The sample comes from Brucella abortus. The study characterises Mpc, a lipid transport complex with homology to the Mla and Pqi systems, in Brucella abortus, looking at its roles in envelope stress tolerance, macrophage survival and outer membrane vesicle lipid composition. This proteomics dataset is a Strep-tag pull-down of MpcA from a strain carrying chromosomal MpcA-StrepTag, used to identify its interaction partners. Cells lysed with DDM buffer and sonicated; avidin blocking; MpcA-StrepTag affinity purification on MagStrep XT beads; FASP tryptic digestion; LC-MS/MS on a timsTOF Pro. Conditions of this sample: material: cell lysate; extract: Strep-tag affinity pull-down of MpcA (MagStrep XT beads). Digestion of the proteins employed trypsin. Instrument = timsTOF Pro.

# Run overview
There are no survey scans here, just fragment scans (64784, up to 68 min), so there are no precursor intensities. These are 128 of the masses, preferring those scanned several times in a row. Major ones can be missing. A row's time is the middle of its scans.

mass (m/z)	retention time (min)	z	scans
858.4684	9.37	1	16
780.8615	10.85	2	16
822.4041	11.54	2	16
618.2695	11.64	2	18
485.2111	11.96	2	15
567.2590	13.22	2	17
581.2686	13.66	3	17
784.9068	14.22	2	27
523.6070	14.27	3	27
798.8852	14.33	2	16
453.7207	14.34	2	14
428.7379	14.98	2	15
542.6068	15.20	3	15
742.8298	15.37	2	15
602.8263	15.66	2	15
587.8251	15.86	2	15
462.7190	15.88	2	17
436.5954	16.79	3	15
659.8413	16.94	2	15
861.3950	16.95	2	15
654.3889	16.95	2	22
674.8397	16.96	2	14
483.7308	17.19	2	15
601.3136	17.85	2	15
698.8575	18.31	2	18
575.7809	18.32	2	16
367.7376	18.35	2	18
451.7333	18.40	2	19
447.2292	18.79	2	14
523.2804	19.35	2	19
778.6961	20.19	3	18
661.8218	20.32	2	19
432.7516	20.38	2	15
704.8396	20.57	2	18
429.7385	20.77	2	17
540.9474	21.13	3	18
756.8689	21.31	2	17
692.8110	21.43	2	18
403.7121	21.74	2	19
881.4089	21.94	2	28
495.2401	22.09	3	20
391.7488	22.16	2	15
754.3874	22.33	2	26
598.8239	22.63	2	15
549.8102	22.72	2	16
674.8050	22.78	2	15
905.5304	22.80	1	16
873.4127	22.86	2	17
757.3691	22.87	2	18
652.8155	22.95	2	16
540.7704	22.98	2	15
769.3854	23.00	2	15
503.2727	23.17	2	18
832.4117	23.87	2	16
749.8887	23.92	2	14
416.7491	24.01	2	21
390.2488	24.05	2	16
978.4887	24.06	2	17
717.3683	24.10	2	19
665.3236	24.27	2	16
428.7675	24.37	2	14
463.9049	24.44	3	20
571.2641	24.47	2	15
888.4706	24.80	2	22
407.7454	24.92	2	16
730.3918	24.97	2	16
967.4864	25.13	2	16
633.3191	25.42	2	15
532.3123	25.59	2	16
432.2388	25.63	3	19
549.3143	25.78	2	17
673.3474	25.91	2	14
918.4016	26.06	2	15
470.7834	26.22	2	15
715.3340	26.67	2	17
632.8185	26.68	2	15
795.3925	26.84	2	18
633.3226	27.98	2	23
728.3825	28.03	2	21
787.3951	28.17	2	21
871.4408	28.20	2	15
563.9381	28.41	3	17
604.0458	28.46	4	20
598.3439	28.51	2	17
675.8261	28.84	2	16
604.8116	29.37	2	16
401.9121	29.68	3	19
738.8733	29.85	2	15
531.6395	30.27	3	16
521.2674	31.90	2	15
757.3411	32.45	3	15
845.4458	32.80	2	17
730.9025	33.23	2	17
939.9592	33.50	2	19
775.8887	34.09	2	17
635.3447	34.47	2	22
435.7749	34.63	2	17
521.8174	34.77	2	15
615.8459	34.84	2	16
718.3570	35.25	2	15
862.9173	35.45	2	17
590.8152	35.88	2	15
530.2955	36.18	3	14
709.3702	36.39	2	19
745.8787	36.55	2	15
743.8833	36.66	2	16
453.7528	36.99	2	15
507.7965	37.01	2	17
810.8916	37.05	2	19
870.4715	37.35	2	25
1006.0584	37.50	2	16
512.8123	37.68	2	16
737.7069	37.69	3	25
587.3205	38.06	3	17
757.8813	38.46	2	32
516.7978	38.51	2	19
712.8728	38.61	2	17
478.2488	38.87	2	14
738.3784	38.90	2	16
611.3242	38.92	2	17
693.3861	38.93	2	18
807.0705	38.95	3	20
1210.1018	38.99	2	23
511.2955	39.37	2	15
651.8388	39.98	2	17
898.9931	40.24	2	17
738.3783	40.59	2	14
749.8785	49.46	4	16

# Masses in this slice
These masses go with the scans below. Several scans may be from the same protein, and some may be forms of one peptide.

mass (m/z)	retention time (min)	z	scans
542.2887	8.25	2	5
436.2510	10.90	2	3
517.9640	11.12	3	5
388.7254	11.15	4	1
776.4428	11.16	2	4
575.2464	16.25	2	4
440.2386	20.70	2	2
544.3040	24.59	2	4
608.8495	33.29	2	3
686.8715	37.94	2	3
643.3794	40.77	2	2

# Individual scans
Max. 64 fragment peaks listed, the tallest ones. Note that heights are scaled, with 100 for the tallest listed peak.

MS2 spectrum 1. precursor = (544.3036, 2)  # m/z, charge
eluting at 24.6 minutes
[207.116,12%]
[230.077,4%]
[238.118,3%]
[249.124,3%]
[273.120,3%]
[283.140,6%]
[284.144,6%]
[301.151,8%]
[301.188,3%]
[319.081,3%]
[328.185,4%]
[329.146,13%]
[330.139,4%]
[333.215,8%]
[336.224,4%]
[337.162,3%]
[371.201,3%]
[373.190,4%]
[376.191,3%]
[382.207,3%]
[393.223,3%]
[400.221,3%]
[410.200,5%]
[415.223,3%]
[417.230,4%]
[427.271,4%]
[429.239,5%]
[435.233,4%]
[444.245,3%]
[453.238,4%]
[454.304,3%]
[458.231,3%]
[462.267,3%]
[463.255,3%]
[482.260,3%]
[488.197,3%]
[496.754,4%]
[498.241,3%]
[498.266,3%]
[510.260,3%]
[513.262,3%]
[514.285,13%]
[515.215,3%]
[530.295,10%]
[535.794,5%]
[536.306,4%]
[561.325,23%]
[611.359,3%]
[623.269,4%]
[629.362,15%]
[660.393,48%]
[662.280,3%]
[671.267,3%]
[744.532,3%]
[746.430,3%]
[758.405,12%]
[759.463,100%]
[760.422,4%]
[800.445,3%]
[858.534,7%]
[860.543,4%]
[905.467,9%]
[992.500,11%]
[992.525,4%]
Ranked matches: {"GDGVVVVESVK": 0.99}
From: Glycine cleavage system H protein (gcvH, Q2YKY0)
Peak assignments:
y(7): 759.46
y(6): 660.39
y(5): 561.33
b(4): 329.15
a(4): 301.15
y(3): 333.22
y(8): 858.53
p-NH3(2+): 535.79
b(5)-H2O: 410.20
int. VVE: 328.19
b(3): 230.08
y(4)-H2O: 444.25

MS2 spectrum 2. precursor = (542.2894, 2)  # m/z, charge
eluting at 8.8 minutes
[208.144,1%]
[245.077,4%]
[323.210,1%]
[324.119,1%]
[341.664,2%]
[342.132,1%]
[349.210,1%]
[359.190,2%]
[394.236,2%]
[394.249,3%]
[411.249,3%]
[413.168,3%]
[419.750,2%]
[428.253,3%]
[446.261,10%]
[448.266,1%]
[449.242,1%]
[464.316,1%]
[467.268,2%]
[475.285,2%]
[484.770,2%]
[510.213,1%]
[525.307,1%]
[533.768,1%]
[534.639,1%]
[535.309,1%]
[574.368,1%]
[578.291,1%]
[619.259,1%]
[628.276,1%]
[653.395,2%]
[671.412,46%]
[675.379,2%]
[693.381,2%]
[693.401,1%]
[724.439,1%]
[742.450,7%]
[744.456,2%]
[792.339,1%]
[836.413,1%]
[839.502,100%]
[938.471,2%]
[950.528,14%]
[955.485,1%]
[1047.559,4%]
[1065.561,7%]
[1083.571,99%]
Ranked matches: {"DEPAPKPTTK": 0.99}
From: ClpA, ATP-dependent Clp protease, ATP-binding subunit ClpA (clpA, Q57CX0)
Peak assignments:
y(8): 839.50
p: 1083.57
y(6): 671.41
y(9)-H2O: 950.53
y(4): 446.26
y(7): 742.45
b(2): 245.08
y(4)-H2O: 428.25
b(4): 413.17
y(8)-H2O(2+): 411.25
int. PAPK: 394.25
y(9)(2+): 484.77
y(6)-H2O: 653.40
int. PKPTT: 525.31
p-NH3(2+): 533.77
b(3): 342.13
b(3)-H2O: 324.12
y(3): 349.21
b(5): 510.21
b(8): 836.41
int. PKP: 323.21
y(7)-H2O: 724.44

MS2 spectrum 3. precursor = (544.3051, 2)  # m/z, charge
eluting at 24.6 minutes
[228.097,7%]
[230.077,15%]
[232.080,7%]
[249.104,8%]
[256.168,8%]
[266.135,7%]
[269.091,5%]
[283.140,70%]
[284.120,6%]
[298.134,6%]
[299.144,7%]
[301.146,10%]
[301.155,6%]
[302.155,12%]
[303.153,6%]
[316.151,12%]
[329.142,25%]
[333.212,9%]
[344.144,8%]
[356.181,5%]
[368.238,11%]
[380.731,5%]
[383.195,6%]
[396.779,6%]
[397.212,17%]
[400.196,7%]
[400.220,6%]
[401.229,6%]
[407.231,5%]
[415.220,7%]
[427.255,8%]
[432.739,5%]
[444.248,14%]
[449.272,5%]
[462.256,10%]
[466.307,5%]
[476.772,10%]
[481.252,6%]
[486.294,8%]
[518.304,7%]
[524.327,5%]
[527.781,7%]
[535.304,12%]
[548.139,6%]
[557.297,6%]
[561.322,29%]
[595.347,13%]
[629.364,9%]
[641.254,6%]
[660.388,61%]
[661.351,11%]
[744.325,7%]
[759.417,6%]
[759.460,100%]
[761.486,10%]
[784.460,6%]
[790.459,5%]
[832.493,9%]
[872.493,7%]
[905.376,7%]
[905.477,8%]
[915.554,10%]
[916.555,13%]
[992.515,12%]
The same precursor as scan 1 and at about the same time. The peaks in common include scan 1's b(3), b(4), y(3), y(5), y(6) and y(7).
Ranked matches: {"GDGVVVVESVK": 0.99}
From: Glycine cleavage system H protein (gcvH, Q2YKY0)
Peak assignments:
y(7): 759.46
y(6): 660.39
y(5): 561.32
b(4): 329.14
b(3): 230.08
y(4)-H2O: 444.25
p-H2O(2+): 535.30
int. VES: 316.15
y(9): 915.55
y(4): 462.26
y(3): 333.21
int. VVVE: 427.26
int. VVES: 415.22
y(9)-H2O(2+): 449.27

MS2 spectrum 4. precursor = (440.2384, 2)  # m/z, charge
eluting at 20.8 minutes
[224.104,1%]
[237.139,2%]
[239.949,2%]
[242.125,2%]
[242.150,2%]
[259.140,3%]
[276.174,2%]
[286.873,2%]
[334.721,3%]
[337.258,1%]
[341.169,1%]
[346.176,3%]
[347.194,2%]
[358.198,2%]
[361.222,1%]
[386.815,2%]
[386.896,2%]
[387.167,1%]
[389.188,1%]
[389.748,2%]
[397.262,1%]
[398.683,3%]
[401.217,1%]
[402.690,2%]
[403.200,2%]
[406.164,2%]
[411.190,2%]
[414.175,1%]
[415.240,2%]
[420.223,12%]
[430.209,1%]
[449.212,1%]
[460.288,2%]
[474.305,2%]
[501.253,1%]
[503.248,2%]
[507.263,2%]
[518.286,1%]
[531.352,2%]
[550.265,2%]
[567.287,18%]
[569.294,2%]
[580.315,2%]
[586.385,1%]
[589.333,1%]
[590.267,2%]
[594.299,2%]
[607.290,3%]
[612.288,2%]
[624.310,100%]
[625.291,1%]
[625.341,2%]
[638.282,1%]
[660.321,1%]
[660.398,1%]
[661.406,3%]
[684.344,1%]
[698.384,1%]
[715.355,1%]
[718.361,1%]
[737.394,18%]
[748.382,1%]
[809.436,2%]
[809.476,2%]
Ranked matches: {"AAIGFGSTR": 0.99}
From: ClpA, ATP-dependent Clp protease, ATP-binding subunit ClpA (clpA, Q57CX0)
Peak assignments:
y(6): 624.31
y(5): 567.29
y(7): 737.39
y(4): 420.22
y(2)-NH3: 259.14
y(6)-NH3: 607.29
y(3)-NH3: 346.18
y(4)-NH3: 403.20
int. AIG: 242.15
y(5)-NH3: 550.27

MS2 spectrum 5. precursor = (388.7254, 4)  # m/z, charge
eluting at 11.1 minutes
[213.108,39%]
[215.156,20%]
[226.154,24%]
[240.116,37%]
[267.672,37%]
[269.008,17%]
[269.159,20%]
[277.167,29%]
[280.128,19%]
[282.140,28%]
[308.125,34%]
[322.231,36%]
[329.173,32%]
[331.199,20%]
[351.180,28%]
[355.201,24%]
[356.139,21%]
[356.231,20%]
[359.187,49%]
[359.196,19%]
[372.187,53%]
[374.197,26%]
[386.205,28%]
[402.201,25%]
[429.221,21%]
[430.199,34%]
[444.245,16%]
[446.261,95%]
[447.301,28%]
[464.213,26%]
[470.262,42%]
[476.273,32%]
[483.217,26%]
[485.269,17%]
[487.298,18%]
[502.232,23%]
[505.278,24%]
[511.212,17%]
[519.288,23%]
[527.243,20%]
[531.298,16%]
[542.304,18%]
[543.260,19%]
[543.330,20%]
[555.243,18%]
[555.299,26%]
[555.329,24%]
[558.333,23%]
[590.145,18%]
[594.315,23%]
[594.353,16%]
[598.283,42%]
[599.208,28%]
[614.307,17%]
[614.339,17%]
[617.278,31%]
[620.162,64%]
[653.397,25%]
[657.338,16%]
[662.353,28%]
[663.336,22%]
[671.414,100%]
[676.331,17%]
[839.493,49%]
Relative to scan 2, the neutral mass is about 468.31 Da heavier. Recurring here: scan 2's y(4), y(6) and y(8).
Ranked matches: {"VLAGKDEPAPKPTTK": 0.60}
From: ClpA, ATP-dependent Clp protease, ATP-binding subunit ClpA (clpA, Q57CX0), if the peptide is right
Peak assignments:
y(6): 671.41
y(4): 446.26
y(8): 839.49
y(6)-H2O: 653.40
b(5)-H2O(2+): 226.15
y(3)-H2O: 331.20

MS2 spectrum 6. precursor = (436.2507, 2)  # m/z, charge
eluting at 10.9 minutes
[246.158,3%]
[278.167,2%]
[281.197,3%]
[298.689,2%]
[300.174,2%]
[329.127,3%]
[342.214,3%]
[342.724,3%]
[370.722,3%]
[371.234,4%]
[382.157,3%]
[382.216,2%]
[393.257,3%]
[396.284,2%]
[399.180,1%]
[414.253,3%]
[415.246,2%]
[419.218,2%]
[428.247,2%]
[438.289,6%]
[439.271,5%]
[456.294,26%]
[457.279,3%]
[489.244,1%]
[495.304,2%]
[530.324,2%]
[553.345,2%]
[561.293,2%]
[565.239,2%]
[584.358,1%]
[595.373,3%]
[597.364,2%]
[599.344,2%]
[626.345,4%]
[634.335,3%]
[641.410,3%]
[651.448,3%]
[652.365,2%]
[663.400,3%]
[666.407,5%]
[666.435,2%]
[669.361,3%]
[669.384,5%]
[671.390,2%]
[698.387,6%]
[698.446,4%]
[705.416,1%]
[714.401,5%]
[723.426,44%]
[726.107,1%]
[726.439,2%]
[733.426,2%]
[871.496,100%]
Ranked matches: {"MGARPLAR": 0.85}
From: ClpA, ATP-dependent Clp protease, ATP-binding subunit ClpA (clpA, Q57CX0)
Peak assignments:
p: 871.50
y(7)-NH3: 723.43
y(4): 456.29
y(6)-NH3: 666.41
y(4)-NH3: 439.27
b(6): 626.35
y(2): 246.16
y(5)-NH3: 595.37
y(6)(2+): 342.21
b(4)-NH3: 399.18

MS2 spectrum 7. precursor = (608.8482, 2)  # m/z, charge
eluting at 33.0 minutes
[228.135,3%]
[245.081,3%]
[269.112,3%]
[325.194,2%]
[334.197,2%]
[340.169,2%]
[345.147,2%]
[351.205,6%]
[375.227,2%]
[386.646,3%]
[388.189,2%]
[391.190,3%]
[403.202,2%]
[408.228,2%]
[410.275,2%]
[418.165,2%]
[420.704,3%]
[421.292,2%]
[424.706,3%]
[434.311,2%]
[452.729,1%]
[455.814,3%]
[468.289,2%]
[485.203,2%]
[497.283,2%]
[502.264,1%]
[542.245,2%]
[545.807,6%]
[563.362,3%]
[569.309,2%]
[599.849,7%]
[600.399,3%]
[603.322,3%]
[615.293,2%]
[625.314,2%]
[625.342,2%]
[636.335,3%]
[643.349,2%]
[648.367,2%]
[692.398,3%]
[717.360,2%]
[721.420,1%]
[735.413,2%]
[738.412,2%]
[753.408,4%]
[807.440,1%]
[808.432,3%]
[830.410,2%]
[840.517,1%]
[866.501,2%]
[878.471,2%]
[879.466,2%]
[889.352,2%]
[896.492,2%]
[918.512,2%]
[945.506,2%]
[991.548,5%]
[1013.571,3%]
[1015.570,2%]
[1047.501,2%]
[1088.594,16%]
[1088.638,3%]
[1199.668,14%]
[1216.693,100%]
Ranked matches: {"KPLADEVLFGK": 0.99}
From: ClpA, ATP-dependent Clp protease, ATP-binding subunit ClpA (clpA, Q57CX0)
Peak assignments:
p: 1216.69
y(10): 1088.59
p-H2O(2+): 599.85
y(3): 351.21
y(9): 991.55
b(7): 753.41
y(6): 692.40
y(5): 563.36
b(6)-H2O: 636.34
b(9): 1013.57
b(4): 410.28
b(7)-H2O: 735.41
b(8): 866.50
y(8): 878.47
y(7): 807.44
Probably mixed in: AVAAGMNPMDLK (2+, m/z 609.30): y(3) 375.23, y(5) 603.32, b(7) 615.29, y(6) 717.36, y(10) 1047.50

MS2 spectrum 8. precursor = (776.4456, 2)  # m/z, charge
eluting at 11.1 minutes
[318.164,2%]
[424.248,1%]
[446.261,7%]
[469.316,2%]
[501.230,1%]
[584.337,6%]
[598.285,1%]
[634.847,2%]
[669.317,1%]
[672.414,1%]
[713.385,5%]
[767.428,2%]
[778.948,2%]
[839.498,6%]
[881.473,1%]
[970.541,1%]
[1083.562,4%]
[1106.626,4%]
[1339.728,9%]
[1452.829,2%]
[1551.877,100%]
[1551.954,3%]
Against scan 2, this peptide measures about 468.31 Da heavier. Recurring here: that scan's y(4) and y(8). Shifted by that mass: scan 2's b(2) to 713.39 (b(7) here), b(4) to 881.47 (b(9) here).
Ranked matches: {"VLAGKDEPAPKPTTK": 0.99}
From: ClpA, ATP-dependent Clp protease, ATP-binding subunit ClpA (clpA, Q57CX0)
Peak assignments:
p: 1551.88
y(13): 1339.73
y(4): 446.26
b(6): 584.34
y(8): 839.50
b(7): 713.39
b(11): 1106.63
y(10): 1083.56
y(12)(2+): 634.85
y(14): 1452.83
p-H2O(2+): 767.43
b(5): 469.32
b(9): 881.47

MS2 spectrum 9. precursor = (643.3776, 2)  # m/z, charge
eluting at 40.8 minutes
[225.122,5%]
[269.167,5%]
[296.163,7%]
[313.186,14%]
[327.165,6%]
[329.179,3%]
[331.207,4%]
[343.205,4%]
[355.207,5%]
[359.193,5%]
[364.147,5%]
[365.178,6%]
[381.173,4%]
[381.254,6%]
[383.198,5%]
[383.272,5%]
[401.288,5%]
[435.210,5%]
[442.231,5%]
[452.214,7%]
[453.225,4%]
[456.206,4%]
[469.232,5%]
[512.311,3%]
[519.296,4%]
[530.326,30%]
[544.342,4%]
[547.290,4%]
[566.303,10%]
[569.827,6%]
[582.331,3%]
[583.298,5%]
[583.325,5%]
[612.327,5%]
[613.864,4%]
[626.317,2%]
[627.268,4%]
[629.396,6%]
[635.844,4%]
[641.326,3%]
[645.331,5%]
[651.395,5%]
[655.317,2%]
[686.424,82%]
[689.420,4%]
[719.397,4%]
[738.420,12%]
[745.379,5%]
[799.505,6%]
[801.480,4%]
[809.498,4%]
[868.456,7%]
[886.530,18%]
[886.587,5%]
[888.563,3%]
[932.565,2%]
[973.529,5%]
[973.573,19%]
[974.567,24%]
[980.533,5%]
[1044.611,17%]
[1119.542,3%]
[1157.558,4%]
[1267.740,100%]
Ranked matches: {"QLASSLGVELLR": 0.99}
From: ClpA, ATP-dependent Clp protease, ATP-binding subunit ClpA (clpA, Q57CX0)
Peak assignments:
y(6): 686.42
y(4): 530.33
y(9): 973.57
y(8): 886.53
y(10): 1044.61
b(3): 313.19
b(8)-H2O: 738.42
b(3)-NH3: 296.16
b(9)-NH3: 868.46
y(7): 799.51
y(5): 629.40
b(2)-NH3: 225.12
b(4)-NH3: 383.20
y(3): 401.29
b(6)-NH3: 583.30
b(10)-H2O: 980.53
int. LASS: 359.19
b(5)-H2O: 469.23
y(4)-H2O: 512.31
b(6)-H2O: 582.33

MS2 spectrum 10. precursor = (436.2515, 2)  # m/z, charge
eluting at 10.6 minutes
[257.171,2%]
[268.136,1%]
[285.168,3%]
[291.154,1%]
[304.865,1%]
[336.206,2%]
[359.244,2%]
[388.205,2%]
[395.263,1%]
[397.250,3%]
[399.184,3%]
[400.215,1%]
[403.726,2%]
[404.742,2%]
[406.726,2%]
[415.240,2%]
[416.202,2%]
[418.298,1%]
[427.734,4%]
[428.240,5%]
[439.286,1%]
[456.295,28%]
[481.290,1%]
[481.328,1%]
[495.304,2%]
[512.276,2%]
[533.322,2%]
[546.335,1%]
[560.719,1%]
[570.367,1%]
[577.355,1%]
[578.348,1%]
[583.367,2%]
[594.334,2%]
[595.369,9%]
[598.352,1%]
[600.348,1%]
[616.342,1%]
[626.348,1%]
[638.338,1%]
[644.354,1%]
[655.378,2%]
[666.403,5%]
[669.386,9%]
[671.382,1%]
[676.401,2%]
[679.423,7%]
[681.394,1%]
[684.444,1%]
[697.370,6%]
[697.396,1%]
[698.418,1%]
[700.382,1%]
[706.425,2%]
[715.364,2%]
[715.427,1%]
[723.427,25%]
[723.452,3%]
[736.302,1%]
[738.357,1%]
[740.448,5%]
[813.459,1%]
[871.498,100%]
Ranked matches: {"MGARPLAR": 0.99}
From: ClpA, ATP-dependent Clp protease, ATP-binding subunit ClpA (clpA, Q57CX0)
Peak assignments:
p: 871.50
y(4): 456.30
y(7)-NH3: 723.43
y(5)-NH3: 595.37
a(7): 669.39
b(7): 697.37
y(6)-NH3: 666.40
y(7): 740.45
p-NH3(2+): 427.73
int. GAR: 285.17
b(4)-NH3: 399.18
b(4): 416.20
y(3): 359.24
b(6): 626.35
a(6): 598.35

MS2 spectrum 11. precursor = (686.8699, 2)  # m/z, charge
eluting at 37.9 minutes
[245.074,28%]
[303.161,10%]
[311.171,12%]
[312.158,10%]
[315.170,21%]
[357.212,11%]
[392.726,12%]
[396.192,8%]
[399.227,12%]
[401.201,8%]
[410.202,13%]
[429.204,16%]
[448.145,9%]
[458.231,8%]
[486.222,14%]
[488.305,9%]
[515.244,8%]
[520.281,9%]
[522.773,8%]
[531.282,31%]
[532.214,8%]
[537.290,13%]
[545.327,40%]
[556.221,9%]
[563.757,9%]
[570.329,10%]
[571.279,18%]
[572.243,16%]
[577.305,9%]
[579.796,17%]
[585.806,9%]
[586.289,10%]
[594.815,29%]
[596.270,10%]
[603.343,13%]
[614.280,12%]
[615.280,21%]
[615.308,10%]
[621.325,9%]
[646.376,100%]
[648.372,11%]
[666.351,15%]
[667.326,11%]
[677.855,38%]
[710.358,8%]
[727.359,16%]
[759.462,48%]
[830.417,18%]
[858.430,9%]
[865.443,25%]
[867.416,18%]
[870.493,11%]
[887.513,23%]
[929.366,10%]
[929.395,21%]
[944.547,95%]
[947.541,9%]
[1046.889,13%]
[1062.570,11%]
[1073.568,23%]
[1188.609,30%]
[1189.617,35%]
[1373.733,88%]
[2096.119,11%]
Ranked matches: {"LADEGQLTGLLDK": 0.99}
From: Glycine cleavage system H protein (gcvH, Q2YKY0)
Peak assignments:
y(6): 646.38
y(9): 944.55
y(7): 759.46
y(5): 545.33
p-H2O(2+): 677.86
y(11) isotope: 1189.62
y(11): 1188.61
y(11)(2+): 594.82
y(10): 1073.57
y(8): 887.51
b(9)-H2O: 867.42
b(7): 727.36
b(4): 429.20
b(5): 486.22
y(10)(2+): 537.29
b(6): 614.28
y(3)-H2O: 357.21
y(8)-NH3: 870.49
y(11)-NH3(2+): 586.29
b(6)-H2O: 596.27
y(11)-H2O(2+): 585.81
y(4): 488.31
y(12)-H2O(2+): 621.33
a(4): 401.20

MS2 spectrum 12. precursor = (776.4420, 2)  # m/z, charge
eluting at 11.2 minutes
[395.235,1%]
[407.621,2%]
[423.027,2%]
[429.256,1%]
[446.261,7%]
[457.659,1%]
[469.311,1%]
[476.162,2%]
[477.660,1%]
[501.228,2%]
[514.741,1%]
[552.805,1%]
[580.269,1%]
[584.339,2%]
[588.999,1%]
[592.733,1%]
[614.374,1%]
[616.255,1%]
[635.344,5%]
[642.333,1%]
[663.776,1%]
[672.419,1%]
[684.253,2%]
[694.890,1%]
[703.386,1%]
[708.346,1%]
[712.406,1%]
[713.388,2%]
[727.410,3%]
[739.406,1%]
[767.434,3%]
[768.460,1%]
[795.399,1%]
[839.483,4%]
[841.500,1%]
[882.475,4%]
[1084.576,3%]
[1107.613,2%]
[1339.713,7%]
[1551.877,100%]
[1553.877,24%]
Same precursor as scan 8 and at about the same time. The peaks in common include scan 8's b(5), b(6), b(7), y(4), y(8) and y(13).
Ranked matches: {"VLAGKDEPAPKPTTK": 0.90}
From: ClpA, ATP-dependent Clp protease, ATP-binding subunit ClpA (clpA, Q57CX0)
Peak assignments:
p: 1551.88
y(13): 1339.71
y(4): 446.26
y(8): 839.48
p-H2O(2+): 767.43
b(7): 713.39
b(6): 584.34
b(5): 469.31
b(14)(2+): 703.39

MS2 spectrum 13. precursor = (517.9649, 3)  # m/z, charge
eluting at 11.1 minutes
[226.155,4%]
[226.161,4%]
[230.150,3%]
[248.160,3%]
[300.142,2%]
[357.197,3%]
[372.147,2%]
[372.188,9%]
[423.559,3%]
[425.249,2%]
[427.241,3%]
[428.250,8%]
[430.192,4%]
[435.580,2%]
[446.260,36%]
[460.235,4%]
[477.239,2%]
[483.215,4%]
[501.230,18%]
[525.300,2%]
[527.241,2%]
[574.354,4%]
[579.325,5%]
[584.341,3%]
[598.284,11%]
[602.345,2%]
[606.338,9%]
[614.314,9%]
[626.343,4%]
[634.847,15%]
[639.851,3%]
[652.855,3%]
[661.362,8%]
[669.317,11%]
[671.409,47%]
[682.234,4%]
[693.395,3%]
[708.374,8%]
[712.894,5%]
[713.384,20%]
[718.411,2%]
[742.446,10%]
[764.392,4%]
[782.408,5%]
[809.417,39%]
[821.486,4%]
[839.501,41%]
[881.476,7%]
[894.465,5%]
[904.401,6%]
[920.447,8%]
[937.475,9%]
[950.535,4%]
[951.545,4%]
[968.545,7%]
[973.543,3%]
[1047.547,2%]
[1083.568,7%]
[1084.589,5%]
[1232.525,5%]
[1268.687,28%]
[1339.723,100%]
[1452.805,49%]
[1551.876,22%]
Same neutral mass as scan 12, at another charge and at about the same time. Shared peaks include that scan's b(6), b(7), y(4), y(8) and y(13).
Ranked matches: {"VLAGKDEPAPKPTTK": 0.99}
From: ClpA, ATP-dependent Clp protease, ATP-binding subunit ClpA (clpA, Q57CX0)
Peak assignments:
y(13): 1339.72
y(14): 1452.81
y(6): 671.41
y(8): 839.50
y(4): 446.26
y(12): 1268.69
p: 1551.88
b(7): 713.38
y(12)(2+): 634.85
y(7): 742.45
y(11)(2+): 606.34
int. AGKD: 372.19
y(13)-H2O(2+): 661.36
y(4)-H2O: 428.25
y(10): 1083.57
y(9): 968.55
b(9): 881.48
y(5): 574.35
y(8)-H2O: 821.49
int. GKDE: 430.19
y(9)-H2O isotope: 951.55
y(9)-H2O: 950.54
b(5)-H2O(2+): 226.16
b(6): 584.34
y(2): 248.16
b(7)(2+): 357.20
y(2)-H2O: 230.15
b(12)(2+): 602.35
int. PKPTT: 525.30

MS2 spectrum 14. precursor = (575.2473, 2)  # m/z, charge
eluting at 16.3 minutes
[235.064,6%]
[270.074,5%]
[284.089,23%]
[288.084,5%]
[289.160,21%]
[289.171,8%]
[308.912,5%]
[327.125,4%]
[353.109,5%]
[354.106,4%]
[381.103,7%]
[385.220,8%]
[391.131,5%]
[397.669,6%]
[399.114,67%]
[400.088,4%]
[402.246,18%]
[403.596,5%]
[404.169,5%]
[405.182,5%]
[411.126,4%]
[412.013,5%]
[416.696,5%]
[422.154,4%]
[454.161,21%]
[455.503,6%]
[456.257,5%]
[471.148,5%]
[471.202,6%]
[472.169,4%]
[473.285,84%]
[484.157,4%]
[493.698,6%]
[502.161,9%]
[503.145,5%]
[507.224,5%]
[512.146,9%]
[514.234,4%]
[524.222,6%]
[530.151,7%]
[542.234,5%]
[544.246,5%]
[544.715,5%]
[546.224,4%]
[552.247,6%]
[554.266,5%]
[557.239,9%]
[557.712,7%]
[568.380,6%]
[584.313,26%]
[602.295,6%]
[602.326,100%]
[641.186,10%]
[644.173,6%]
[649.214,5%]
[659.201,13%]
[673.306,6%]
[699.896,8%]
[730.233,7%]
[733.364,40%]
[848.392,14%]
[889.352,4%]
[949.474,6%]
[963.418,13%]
Ranked matches: {"EGDDMEAINR": 0.99}
From: ClpA, ATP-dependent Clp protease, ATP-binding subunit ClpA (clpA, Q57CX0)
Peak assignments:
y(5): 602.33
y(4): 473.29
b(4)-H2O: 399.11
y(6): 733.36
y(5)-H2O: 584.31
b(3)-H2O: 284.09
y(2): 289.16
y(3): 402.25
y(7): 848.39
y(8): 963.42
b(6)-H2O: 659.20
y(3)-NH3: 385.22
b(5)-H2O: 530.15
b(7)-H2O: 730.23
int. GDD: 288.08
y(4)-NH3: 456.26

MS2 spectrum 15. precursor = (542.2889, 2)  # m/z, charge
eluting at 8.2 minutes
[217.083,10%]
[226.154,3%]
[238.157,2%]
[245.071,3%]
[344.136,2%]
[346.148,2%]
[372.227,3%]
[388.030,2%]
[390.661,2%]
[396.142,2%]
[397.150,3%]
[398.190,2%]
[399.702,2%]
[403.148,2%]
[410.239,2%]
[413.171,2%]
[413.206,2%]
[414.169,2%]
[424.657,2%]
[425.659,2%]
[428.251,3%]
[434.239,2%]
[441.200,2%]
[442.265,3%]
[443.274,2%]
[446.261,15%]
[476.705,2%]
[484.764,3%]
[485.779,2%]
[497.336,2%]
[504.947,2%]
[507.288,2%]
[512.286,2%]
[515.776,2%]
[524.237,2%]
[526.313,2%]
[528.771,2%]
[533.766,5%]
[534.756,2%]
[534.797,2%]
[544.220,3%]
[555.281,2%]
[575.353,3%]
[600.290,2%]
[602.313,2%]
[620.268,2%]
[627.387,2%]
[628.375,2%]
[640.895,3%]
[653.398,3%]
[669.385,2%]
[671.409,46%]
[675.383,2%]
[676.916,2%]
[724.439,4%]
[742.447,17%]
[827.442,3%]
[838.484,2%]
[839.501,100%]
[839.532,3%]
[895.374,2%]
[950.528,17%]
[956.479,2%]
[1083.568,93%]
The same precursor as scan 2. Recurring here: that scan's b(4), y(4), y(6), y(7) and y(8).
Ranked matches: {"DEPAPKPTTK": 0.90}
From: ClpA, ATP-dependent Clp protease, ATP-binding subunit ClpA (clpA, Q57CX0)
Peak assignments:
y(8): 839.50
p: 1083.57
y(6): 671.41
y(7): 742.45
y(9)-H2O: 950.53
y(4): 446.26
a(2): 217.08
y(7)-H2O: 724.44
y(6)-H2O: 653.40
int. PK: 226.15
y(4)-H2O: 428.25
b(4): 413.17

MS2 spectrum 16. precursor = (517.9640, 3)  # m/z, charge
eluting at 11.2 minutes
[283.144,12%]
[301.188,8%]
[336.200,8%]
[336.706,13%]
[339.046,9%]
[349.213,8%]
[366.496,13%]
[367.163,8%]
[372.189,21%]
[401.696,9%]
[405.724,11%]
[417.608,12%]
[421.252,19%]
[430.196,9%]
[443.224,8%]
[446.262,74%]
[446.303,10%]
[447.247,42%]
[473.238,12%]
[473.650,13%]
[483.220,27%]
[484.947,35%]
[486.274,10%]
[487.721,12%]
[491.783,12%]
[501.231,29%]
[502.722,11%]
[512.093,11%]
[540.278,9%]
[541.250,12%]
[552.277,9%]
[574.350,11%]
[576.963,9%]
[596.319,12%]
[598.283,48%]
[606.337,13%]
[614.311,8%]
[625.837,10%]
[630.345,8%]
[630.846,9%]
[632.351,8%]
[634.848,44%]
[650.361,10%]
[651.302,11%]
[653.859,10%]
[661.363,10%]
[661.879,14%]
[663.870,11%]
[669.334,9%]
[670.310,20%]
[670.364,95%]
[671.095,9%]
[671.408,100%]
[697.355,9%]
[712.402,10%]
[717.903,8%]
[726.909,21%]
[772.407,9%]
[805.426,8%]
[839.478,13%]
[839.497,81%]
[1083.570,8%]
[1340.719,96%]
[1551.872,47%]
Same precursor as scan 13 and at about the same time. Shared peaks include scan 13's y(4), y(5), y(6), y(8), y(10), y(11)(2+) and y(12)(2+).
Ranked matches: {"VLAGKDEPAPKPTTK": 0.99}
From: ClpA, ATP-dependent Clp protease, ATP-binding subunit ClpA (clpA, Q57CX0)
Peak assignments:
y(6): 671.41
y(13)(2+): 670.36
y(8): 839.50
y(4): 446.26
p: 1551.87
y(12)(2+): 634.85
y(13)(3+): 447.25
int. AGKD: 372.19
y(14)(2+): 726.91
y(11)(2+): 606.34
y(5): 574.35
b(8)(2+): 405.72
y(12)-H2O(2+): 625.84
y(13)-H2O(2+): 661.36
int. GKDE: 430.20
y(3): 349.21
y(14)-H2O(2+): 717.90
y(10): 1083.57

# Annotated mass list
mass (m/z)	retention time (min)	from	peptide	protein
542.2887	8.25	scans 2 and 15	DEPAPKPTTK	clpA
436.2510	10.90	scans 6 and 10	MGARPLAR	clpA
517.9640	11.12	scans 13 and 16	VLAGKDEPAPKPTTK	clpA
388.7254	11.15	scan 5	VLAGKDEPAPKPTTK (uncertain)	clpA, if the peptide is right
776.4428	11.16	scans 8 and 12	VLAGKDEPAPKPTTK	clpA
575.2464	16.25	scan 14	EGDDMEAINR	clpA
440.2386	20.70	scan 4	AAIGFGSTR	clpA
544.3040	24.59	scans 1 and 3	GDGVVVVESVK	gcvH
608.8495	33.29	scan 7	KPLADEVLFGK	clpA
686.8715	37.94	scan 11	LADEGQLTGLLDK	gcvH
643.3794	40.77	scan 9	QLASSLGVELLR	clpA

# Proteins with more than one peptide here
- Scans 1, 3 and 11: 2 peptides of Glycine cleavage system H protein (gcvH, Q2YKY0). These scans cover residues 53-63 and 105-117 of its 125 residues.
- Scans 2, 4, 6, 7, 8, 9, 10, 12, 13, 14, 15 and 16: 7 peptides of ClpA, ATP-dependent Clp protease, ATP-binding subunit ClpA (clpA, Q57CX0). These scans cover residues 519-530, 627-635, 637-646, 711-718, 726-736 and 795-809 of its 824 residues. Scan 5 may belong here too.